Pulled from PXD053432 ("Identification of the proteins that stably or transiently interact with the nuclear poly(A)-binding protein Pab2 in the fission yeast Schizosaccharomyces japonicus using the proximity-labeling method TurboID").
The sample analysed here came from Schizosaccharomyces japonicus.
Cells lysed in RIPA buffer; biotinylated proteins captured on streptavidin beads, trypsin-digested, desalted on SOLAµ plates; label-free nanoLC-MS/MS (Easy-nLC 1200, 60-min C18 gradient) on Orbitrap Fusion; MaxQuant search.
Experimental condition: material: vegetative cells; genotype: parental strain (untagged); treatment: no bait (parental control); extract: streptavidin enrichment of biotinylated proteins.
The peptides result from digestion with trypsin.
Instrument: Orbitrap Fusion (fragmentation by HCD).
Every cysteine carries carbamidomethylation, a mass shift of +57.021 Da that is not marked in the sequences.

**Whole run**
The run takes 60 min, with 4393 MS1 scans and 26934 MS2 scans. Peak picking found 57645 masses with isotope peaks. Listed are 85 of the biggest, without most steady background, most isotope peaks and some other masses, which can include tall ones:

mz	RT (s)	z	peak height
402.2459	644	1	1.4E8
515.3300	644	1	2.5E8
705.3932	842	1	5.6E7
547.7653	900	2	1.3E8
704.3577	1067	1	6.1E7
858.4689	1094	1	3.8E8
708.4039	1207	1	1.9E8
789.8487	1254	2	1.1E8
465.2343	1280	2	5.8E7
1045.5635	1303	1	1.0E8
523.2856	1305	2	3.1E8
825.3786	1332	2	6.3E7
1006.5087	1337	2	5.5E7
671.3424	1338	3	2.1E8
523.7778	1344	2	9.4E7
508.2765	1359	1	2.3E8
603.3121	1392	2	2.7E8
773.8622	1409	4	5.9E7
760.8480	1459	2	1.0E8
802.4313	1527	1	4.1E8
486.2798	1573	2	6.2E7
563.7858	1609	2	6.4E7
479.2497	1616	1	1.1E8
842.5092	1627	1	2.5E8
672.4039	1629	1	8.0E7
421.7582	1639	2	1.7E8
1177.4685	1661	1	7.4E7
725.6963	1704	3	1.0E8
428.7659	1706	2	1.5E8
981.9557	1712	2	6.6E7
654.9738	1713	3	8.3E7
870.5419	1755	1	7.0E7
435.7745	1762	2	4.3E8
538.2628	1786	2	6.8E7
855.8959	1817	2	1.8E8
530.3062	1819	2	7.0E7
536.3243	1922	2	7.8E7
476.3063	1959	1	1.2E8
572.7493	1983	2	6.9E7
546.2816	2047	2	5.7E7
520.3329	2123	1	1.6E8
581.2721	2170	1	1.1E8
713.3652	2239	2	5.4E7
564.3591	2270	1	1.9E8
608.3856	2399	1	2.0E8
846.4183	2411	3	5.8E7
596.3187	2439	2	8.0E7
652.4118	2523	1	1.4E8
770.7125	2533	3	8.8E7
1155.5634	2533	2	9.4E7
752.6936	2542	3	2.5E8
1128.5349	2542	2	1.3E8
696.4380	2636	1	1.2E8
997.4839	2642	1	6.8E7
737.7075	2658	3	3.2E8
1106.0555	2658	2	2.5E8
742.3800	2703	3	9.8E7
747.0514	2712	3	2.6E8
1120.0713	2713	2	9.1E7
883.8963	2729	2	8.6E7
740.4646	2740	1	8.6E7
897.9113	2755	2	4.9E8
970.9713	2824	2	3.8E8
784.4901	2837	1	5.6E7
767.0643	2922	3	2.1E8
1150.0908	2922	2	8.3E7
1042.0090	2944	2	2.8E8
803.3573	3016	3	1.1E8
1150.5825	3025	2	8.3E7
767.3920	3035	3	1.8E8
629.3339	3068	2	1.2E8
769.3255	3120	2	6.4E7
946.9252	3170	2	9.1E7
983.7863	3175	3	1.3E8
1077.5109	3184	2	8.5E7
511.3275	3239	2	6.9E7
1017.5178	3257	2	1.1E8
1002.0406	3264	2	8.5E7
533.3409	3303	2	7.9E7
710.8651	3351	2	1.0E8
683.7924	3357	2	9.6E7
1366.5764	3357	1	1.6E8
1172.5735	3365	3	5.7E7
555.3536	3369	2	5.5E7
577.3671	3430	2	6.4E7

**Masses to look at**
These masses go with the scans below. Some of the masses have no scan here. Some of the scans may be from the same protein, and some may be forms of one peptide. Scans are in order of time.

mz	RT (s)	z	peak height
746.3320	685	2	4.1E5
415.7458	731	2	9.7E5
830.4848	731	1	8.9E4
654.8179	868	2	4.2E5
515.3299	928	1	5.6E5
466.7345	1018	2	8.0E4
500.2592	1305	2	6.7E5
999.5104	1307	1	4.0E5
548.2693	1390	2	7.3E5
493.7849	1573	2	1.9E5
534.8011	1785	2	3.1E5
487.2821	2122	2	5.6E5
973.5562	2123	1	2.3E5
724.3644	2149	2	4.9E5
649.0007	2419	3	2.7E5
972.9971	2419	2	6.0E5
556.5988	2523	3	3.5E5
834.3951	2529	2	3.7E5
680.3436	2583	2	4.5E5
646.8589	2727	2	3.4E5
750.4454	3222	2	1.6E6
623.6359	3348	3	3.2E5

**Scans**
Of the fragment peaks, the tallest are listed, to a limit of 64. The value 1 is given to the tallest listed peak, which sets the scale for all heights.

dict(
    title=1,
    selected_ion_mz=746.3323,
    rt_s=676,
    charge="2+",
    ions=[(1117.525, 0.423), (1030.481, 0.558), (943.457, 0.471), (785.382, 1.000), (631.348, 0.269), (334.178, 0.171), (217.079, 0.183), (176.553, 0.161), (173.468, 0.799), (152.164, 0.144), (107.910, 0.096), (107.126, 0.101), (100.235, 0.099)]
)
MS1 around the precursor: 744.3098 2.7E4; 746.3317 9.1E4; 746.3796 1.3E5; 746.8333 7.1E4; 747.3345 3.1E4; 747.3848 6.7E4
Ranking:
#1 SSEASSGTPSDGNAPK, probable
Source protein: Polyadenylate-binding protein (SJAG_01222, B6K033)
Fragment annotation: 785.382 y8; 943.457 y10; 1030.481 y11; 1117.525 y12

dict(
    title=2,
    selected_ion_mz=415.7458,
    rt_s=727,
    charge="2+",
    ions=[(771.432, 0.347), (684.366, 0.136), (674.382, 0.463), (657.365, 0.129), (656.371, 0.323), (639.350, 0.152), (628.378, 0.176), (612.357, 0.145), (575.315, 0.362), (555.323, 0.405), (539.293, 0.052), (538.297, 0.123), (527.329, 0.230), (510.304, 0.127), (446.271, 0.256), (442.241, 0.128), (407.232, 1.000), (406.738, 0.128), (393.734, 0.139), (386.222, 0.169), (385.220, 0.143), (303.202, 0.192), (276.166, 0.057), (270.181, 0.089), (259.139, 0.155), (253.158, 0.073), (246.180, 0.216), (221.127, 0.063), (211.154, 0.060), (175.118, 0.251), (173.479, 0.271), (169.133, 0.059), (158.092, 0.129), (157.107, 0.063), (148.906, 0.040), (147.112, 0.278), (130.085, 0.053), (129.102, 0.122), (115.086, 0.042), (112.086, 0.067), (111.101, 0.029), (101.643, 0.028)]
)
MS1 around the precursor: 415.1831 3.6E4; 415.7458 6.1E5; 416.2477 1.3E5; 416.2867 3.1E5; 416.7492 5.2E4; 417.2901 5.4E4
Ranking:
#1 RVEGITR, secure
Source protein: Nascent polypeptide-associated complex subunit alpha (egd2, B6JYI0)
Fragment annotation: 112.086 immonium R-NH3; 157.107 y1-H2O; 158.092 y1-NH3; 175.118 y1; 259.139 y2-NH3; 276.166 y2; 385.220 b3; 406.738 precursor-H2O^2; 407.232 precursor-NH3^2; 442.241 b4; 446.271 y4; 527.329 a5; 538.297 b5-NH3; 555.323 b5; 575.315 y5; 628.378 a6; 639.350 b6-NH3; 656.371 b6; 674.382 y6

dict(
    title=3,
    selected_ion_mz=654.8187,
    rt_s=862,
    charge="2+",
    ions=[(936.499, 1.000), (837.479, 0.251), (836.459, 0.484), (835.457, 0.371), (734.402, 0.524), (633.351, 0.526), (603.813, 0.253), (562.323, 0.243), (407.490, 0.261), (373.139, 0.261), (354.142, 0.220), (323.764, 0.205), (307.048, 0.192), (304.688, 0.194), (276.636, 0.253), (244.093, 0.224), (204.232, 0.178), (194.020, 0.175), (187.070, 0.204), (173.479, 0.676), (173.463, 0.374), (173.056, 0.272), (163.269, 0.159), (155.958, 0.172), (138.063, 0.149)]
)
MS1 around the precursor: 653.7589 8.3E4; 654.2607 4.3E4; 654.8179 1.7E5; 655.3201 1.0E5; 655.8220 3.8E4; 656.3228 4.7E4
Ranking:
#1 N(deam)GAETTTASTVQK, secure
Source protein: Polyadenylate-binding protein (SJAG_01222, B6K033)
Fragment annotation: 173.056 b2; 244.093 b3; 373.139 b4; 562.323 y5; 633.351 y6; 734.402 y7; 835.457 y8; 936.499 y9

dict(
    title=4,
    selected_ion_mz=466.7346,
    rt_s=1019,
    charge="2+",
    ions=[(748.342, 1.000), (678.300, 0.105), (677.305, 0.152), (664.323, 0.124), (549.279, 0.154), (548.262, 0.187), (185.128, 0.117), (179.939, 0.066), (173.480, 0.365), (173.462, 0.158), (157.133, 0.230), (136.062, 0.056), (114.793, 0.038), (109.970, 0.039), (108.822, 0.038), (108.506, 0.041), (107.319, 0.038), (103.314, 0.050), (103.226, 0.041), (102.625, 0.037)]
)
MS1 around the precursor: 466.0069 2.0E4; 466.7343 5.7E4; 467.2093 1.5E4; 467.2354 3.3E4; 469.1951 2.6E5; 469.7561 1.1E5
Ranking:
#1 AIAEMNQR, probable
Source protein: Polyadenylate-binding protein (SJAG_01222, B6K033)
Fragment annotation: 157.133 a2; 185.128 b2; 548.262 y4; 677.305 y5; 748.342 y6

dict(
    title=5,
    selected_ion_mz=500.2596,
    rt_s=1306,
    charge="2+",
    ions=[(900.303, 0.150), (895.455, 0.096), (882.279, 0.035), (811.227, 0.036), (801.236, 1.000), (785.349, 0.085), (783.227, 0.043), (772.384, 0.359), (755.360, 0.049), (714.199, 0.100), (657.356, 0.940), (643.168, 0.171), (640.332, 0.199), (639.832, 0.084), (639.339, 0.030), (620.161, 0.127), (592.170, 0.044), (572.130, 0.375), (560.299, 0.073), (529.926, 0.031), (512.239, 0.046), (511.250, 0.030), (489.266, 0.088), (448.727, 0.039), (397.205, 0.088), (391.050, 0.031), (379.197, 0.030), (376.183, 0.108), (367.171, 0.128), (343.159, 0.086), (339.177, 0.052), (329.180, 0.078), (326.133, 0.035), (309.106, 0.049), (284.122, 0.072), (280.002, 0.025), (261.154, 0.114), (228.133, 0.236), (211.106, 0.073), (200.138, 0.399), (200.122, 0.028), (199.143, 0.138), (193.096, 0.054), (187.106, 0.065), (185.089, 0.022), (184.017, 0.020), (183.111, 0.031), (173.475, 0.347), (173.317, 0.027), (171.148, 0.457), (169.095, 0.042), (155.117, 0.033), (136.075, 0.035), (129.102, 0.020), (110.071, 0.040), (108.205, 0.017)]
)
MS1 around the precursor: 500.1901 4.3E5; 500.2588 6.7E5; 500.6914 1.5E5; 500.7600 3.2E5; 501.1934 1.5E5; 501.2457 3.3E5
Ranking:
#1 NLDPAIDNK, secure
Source protein: Polyadenylate-binding protein (SJAG_01222, B6K033)
Fragment annotation: 129.102 y1-H2O; 169.095 PA internal; 200.138 a2; 211.106 b2-NH3; 228.133 b2; 261.154 y2; 284.122 DPA internal; 326.133 b3-NH3; 329.180 y6^2; 343.159 b3; 376.183 y3; 397.205 LDPA internal; 489.266 y4; 511.250 b5; 560.299 y5; 639.339 y6-H2O; 640.332 y6-NH3; 657.356 y6; 755.360 y7-NH3; 772.384 y7

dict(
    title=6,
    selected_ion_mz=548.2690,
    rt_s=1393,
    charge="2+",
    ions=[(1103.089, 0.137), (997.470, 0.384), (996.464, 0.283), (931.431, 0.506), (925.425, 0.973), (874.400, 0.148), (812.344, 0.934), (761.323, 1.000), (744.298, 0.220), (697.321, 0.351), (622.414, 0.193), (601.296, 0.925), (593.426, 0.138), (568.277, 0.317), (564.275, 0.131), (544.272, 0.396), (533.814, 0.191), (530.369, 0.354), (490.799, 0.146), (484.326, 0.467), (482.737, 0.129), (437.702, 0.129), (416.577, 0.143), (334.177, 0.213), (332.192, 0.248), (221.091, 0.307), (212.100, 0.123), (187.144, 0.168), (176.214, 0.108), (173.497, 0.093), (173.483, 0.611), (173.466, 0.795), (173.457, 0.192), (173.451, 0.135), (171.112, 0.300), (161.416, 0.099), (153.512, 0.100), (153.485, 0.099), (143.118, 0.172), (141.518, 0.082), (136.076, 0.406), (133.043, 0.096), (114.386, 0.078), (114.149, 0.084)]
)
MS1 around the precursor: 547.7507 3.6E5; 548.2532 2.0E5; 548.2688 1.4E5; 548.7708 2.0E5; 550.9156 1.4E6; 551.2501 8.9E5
Ranking:
#1 VALDEYGNSK, probable
Source protein: Polyadenylate-binding protein (SJAG_01222, B6K033)
Fragment annotation: 136.076 immonium Y; 143.118 a2; 171.112 b2; 568.277 y5; 697.321 y6; 812.344 y7; 925.425 y8; 931.431 b9-H2O; 996.464 y9

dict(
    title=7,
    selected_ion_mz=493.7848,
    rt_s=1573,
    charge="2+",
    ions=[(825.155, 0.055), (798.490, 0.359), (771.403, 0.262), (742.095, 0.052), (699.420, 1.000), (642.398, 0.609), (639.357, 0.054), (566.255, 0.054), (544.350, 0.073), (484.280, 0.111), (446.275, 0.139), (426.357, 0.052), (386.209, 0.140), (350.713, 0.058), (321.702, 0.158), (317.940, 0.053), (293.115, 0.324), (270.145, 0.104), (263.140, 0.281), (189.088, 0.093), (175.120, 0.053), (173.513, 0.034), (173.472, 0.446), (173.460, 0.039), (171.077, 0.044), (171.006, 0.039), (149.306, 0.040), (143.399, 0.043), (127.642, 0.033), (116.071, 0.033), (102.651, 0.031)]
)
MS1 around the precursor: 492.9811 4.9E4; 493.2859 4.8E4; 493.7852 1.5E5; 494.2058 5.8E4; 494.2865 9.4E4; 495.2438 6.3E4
Ranking:
#1 STVGPVASIR, secure
Source protein: Polyadenylate-binding protein (SJAG_01222, B6K033)
Fragment annotation: 171.077 b2-H2O; 175.120 y1; 189.088 b2; 270.145 b3-H2O; 321.702 y6^2; 446.275 y4; 642.398 y6; 699.420 y7; 798.490 y8

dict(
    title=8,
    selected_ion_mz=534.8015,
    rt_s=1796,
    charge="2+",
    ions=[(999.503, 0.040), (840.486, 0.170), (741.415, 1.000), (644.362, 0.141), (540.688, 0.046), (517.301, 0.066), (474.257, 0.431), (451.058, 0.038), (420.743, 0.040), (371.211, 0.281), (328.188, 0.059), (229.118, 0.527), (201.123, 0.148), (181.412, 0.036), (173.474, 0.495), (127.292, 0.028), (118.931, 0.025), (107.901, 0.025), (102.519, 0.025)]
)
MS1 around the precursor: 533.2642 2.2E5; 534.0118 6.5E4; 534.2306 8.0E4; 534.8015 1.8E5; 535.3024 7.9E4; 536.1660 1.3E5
Ranking:
#1 VEVPAVPTEK, probable
Source protein: Polyadenylate-binding protein (SJAG_01222, B6K033)
Fragment annotation: 201.123 a2; 229.118 b2; 328.188 b3; 371.211 y7^2; 420.743 y8^2; 474.257 y4; 644.362 y6; 741.415 y7; 840.486 y8

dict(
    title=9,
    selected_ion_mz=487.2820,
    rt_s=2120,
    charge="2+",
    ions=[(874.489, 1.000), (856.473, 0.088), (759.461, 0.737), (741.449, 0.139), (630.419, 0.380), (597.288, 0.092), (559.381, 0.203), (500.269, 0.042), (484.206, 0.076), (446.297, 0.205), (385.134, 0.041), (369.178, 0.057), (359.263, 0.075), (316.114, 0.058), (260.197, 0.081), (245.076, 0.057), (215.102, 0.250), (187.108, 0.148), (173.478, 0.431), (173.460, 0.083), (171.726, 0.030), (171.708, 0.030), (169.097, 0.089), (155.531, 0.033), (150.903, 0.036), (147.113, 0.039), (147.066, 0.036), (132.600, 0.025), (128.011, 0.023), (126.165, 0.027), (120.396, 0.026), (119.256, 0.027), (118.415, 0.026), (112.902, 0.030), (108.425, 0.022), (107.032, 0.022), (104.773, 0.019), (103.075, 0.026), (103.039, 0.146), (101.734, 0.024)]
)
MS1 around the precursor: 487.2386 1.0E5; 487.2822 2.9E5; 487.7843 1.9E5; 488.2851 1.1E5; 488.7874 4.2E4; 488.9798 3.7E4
Ranking:
#1 VDEALSVLK, secure
Source protein: Polyadenylate-binding protein (SJAG_01222, B6K033)
Fragment annotation: 147.113 y1; 187.108 a2; 215.102 b2; 245.076 DE internal; 260.197 y2; 316.114 DEA internal; 359.263 y3; 446.297 y4; 559.381 y5; 597.288 b6-H2O; 630.419 y6; 741.449 y7-H2O; 759.461 y7; 856.473 y8-H2O; 874.489 y8

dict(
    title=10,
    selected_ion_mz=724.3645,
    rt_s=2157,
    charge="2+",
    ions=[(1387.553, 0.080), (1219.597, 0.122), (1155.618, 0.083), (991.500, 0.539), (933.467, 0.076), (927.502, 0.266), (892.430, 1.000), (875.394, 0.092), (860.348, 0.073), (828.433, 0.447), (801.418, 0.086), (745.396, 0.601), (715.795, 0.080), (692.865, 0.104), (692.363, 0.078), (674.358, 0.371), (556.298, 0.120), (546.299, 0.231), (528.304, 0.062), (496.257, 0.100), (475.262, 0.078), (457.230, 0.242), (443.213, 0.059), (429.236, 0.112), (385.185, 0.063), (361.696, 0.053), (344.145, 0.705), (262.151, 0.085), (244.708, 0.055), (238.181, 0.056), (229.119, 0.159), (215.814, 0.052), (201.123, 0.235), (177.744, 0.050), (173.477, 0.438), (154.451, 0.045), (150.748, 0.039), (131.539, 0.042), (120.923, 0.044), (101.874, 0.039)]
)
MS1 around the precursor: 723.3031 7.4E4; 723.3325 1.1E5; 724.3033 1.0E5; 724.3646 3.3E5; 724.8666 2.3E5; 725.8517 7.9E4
Ranking:
#1 DIDLVM(ox)AQANVSR, secure
Source protein: Nascent polypeptide-associated complex subunit alpha (egd2, B6JYI0)
Fragment annotation: 201.123 a2; 229.119 b2; 262.151 y2; 344.145 b3; 385.185 AQAN internal; 429.236 a4; 457.230 b4; 475.262 y4; 496.257 y9^2; 528.304 a5; 546.299 y5; 556.298 b5; 674.358 y6; 692.363 precursor-CH4SO^2; 692.865 precursor-CH4SO^2 isotope; 745.396 y7; 828.433 y8-CH4SO; 892.430 y8; 927.502 y9-CH4SO; 991.500 y9; 1155.618 y11-CH4SO

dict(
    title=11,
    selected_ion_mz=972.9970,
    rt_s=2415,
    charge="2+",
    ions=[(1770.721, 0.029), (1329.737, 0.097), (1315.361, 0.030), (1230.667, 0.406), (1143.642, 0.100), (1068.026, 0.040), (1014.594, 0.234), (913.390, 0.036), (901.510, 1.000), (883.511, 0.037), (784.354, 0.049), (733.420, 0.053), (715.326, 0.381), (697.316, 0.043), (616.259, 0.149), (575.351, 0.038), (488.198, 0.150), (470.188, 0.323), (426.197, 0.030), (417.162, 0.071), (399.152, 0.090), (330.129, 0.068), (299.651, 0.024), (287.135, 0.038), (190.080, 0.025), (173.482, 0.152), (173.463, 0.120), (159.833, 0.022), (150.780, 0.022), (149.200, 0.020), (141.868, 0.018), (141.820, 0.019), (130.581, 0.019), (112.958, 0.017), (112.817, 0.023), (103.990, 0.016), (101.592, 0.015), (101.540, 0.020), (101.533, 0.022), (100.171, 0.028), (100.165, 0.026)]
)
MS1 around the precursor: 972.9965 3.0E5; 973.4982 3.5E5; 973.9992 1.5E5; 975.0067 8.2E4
Ranking:
#1 (ac)-SAESAQVSELPAGTTTVVR, secure
Source protein: Nascent polypeptide-associated complex subunit alpha (egd2, B6JYI0)
Fragment annotation: 287.135 SAQ internal; 330.129 b3; 399.152 b4-H2O; 417.162 b4; 470.188 b5-H2O; 488.198 b5; 575.351 y5; 616.259 b6; 697.316 b7-H2O; 715.326 b7; 733.420 y7; 784.354 b8-H2O; 901.510 y9; 913.390 b9-H2O; 1014.594 y10; 1143.642 y11; 1230.667 y12; 1329.737 y13

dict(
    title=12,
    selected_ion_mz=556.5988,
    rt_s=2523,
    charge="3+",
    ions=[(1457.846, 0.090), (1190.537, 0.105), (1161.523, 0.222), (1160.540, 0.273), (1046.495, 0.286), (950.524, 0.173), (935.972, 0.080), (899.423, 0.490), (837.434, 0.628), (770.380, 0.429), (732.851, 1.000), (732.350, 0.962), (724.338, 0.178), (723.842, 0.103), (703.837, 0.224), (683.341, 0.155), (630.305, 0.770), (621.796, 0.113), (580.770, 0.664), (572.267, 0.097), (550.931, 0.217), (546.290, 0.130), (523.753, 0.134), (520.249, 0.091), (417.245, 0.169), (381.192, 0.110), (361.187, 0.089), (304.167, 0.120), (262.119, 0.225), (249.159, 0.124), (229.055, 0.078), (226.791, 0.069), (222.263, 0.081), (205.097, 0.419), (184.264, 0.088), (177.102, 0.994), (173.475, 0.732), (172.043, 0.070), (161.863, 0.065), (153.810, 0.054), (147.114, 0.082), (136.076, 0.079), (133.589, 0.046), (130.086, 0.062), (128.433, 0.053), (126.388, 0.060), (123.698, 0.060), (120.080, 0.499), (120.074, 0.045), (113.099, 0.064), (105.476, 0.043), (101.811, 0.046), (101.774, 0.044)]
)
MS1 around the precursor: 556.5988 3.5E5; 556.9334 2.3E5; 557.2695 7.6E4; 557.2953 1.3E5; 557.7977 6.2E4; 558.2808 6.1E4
Ranking:
#1 GFGFVNFESHEAAQK, secure
Source protein: Polyadenylate-binding protein (SJAG_01222, B6K033)
Fragment annotation: 120.080 immonium F; 130.086 y1-NH3; 147.114 y1; 177.102 a2; 205.097 b2; 262.119 b3; 304.167 GFV internal; 361.187 FVN internal; 417.245 y4; 523.753 y9^2; 546.290 y5; 550.931 precursor-NH3^3; 572.267 y10-NH3^2; 580.770 y10^2; 621.796 y11-NH3^2; 630.305 y11^2; 683.341 y6; 703.837 y12^2; 723.842 y13-NH3^2; 724.338 y13-NH3^2 isotope; 732.350 y13^2; 732.851 y13^2 isotope; 770.380 y7; 899.423 y8; 1046.495 y9; 1160.540 y10

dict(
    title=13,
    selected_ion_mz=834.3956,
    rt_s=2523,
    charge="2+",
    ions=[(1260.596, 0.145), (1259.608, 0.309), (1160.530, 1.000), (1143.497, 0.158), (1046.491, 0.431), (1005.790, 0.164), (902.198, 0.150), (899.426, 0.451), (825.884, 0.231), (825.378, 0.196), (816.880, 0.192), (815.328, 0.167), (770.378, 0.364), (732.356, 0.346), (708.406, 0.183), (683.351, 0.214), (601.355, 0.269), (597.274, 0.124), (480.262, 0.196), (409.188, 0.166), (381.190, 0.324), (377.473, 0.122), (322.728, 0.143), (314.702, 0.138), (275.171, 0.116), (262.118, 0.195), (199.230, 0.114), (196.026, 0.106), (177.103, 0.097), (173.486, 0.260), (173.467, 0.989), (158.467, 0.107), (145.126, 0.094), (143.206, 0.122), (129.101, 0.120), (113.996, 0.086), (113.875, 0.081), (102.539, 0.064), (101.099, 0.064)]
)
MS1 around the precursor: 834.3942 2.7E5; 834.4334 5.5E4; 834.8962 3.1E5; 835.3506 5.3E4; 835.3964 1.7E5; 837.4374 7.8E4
Same neutral mass as scan 12, at another charge and at about the same time. Recurring here: scan 12's b3, y6, y7, y8, y9, y10 and y13^2.
Ranking:
#1 GFGFVNFESHEAAQK, secure
Source protein: Polyadenylate-binding protein (SJAG_01222, B6K033)
Fragment annotation: 129.101 y1-H2O; 177.103 a2; 262.118 b3; 275.171 y2; 381.190 a4; 409.188 b4; 683.351 y6; 732.356 y13^2; 770.378 y7; 825.378 precursor-H2O^2; 825.884 precursor-NH3^2; 899.426 y8; 1046.491 y9; 1143.497 y10-NH3; 1160.530 y10; 1259.608 y11

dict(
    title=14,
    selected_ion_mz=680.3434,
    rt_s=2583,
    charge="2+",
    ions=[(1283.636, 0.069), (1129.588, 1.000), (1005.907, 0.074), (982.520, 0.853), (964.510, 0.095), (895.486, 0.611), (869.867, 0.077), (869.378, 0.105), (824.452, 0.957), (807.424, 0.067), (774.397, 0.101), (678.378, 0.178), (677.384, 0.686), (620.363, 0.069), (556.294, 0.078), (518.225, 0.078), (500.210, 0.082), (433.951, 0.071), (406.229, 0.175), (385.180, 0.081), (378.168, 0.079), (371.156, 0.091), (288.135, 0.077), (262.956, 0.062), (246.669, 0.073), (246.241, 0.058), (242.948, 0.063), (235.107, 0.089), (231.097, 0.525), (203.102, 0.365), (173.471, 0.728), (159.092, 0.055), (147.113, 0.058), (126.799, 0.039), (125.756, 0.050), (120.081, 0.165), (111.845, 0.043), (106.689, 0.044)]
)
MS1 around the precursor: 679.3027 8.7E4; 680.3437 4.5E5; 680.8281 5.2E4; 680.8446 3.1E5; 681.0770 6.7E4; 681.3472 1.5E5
Ranking:
#1 TEFSAFGTITSAK, secure
Source protein: Polyadenylate-binding protein (SJAG_01222, B6K033)
Fragment annotation: 120.081 immonium F; 147.113 y1; 203.102 a2; 231.097 b2; 235.107 FS internal; 378.168 b3; 406.229 y4; 518.225 b5-H2O; 556.294 y11-H2O^2; 620.363 y6; 677.384 y7; 807.424 y8-NH3; 824.452 y8; 895.486 y9; 964.510 y10-H2O; 982.520 y10; 1129.588 y11

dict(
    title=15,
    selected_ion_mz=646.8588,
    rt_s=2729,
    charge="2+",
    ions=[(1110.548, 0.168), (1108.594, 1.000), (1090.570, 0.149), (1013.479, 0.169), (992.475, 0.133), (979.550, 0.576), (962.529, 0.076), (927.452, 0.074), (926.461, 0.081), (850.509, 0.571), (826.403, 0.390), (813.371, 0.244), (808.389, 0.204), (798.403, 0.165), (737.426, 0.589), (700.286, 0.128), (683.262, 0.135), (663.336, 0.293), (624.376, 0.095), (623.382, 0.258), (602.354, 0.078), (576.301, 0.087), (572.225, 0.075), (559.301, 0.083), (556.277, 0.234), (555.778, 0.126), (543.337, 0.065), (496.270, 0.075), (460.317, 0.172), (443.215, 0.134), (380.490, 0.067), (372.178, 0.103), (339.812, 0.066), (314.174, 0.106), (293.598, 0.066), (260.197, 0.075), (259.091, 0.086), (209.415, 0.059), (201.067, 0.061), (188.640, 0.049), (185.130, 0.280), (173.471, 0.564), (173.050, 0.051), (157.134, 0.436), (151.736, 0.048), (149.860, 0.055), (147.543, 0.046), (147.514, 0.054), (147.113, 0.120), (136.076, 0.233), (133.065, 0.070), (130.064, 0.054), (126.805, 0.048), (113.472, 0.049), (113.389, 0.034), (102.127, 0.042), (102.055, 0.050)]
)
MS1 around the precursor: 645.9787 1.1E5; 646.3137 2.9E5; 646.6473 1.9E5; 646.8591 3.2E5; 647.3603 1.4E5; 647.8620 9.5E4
Ranking:
#1 ALEELNYSLIK, secure
Source protein: Polyadenylate-binding protein (SJAG_01222, B6K033)
Fragment annotation: 102.055 immonium E; 136.076 immonium Y; 147.113 y1; 157.134 a2; 185.130 b2; 260.197 y2; 314.174 b3; 372.178 LEE internal; 443.215 b4; 460.317 y4; 623.382 y5; 737.426 y6; 850.509 y7; 962.529 y8-NH3; 979.550 y8; 1090.570 y9-H2O; 1108.594 y9

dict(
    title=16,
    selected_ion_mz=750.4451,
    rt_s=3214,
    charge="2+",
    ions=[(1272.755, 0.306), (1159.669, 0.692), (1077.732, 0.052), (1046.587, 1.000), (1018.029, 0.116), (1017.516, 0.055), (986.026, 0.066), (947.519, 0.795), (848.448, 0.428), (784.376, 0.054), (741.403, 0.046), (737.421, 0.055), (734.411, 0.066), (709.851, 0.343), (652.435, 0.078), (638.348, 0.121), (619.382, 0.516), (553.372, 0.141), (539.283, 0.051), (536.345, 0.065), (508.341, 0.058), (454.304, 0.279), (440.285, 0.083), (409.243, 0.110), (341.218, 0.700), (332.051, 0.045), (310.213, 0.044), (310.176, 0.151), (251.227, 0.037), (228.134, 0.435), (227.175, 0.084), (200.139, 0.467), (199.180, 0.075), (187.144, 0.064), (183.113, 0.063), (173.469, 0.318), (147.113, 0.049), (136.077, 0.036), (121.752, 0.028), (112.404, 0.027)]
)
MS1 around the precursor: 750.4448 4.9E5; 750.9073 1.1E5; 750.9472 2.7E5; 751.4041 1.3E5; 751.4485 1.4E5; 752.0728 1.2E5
Ranking:
#1 NILLVVNDPIVYK, secure
Source protein: Nascent polypeptide-associated complex subunit alpha (egd2, B6JYI0)
Fragment annotation: 136.077 immonium Y; 147.113 y1; 199.180 IL-CO internal; 200.139 a2; 227.175 IL internal; 228.134 b2; 310.176 y2; 310.213 PIV internal; 341.218 b3; 409.243 y3; 454.304 b4; 536.345 b5-NH3; 553.372 b5; 619.382 y5; 652.435 b6; 734.411 y6; 848.448 y7; 947.519 y8; 1046.587 y9; 1159.669 y10; 1272.755 y11

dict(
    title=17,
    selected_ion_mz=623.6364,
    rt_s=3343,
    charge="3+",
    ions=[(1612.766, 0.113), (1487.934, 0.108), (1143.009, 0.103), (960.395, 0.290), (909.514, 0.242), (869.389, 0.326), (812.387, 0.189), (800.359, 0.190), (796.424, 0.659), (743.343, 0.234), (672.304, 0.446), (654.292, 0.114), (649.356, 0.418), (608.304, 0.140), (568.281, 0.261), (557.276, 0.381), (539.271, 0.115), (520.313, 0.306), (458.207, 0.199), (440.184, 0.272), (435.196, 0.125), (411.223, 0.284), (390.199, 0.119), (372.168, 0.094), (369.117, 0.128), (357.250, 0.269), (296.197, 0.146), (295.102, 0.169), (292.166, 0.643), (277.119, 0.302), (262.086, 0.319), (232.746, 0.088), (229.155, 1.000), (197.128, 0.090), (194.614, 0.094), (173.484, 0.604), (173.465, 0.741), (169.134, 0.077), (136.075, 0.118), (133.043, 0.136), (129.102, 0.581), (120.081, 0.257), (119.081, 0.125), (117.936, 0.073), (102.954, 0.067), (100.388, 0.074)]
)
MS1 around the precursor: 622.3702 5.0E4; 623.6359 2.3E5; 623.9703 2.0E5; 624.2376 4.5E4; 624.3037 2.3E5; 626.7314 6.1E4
Ranking: unknown

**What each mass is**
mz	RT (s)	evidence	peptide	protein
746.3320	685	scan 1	SSEASSGTPSDGNAPK	Polyadenylate-binding protein (B6K033)
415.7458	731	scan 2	RVEGITR	egd2
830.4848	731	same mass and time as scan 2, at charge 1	RVEGITR	egd2
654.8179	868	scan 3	N(deam)GAETTTASTVQK	Polyadenylate-binding protein (B6K033)
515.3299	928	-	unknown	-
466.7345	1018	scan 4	AIAEMNQR	Polyadenylate-binding protein (B6K033)
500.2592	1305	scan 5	NLDPAIDNK	Polyadenylate-binding protein (B6K033)
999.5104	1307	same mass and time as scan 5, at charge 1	NLDPAIDNK	Polyadenylate-binding protein (B6K033)
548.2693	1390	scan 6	VALDEYGNSK	Polyadenylate-binding protein (B6K033)
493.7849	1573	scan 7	STVGPVASIR	Polyadenylate-binding protein (B6K033)
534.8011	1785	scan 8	VEVPAVPTEK	Polyadenylate-binding protein (B6K033)
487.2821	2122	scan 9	VDEALSVLK	Polyadenylate-binding protein (B6K033)
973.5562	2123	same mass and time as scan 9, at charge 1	VDEALSVLK	Polyadenylate-binding protein (B6K033)
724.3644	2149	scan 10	DIDLVM(ox)AQANVSR	egd2
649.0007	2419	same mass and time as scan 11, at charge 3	(ac)-SAESAQVSELPAGTTTVVR	egd2
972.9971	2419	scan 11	(ac)-SAESAQVSELPAGTTTVVR	egd2
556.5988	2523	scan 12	GFGFVNFESHEAAQK	Polyadenylate-binding protein (B6K033)
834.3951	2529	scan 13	GFGFVNFESHEAAQK	Polyadenylate-binding protein (B6K033)
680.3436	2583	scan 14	TEFSAFGTITSAK	Polyadenylate-binding protein (B6K033)
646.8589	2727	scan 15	ALEELNYSLIK	Polyadenylate-binding protein (B6K033)
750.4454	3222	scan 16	NILLVVNDPIVYK	egd2
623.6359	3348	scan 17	unknown	-

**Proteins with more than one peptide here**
- Scans 1, 3, 4, 5, 6, 7, 8, 9, 12, 13, 14 and 15: 11 peptides of Polyadenylate-binding protein (SJAG_01222, B6K033). These scans cover residues 10-19, 25-37, 62-77, 100-109, 136-146, 173-181, 198-207, 301-315, 381-393, 419-426 and 623-631 of its 662 residues.
- Scans 2, 10, 11 and 16: 4 peptides of Nascent polypeptide-associated complex subunit alpha (egd2, B6JYI0). These scans cover residues 2-20, 35-41, 49-61 and 132-144 of its 167 residues.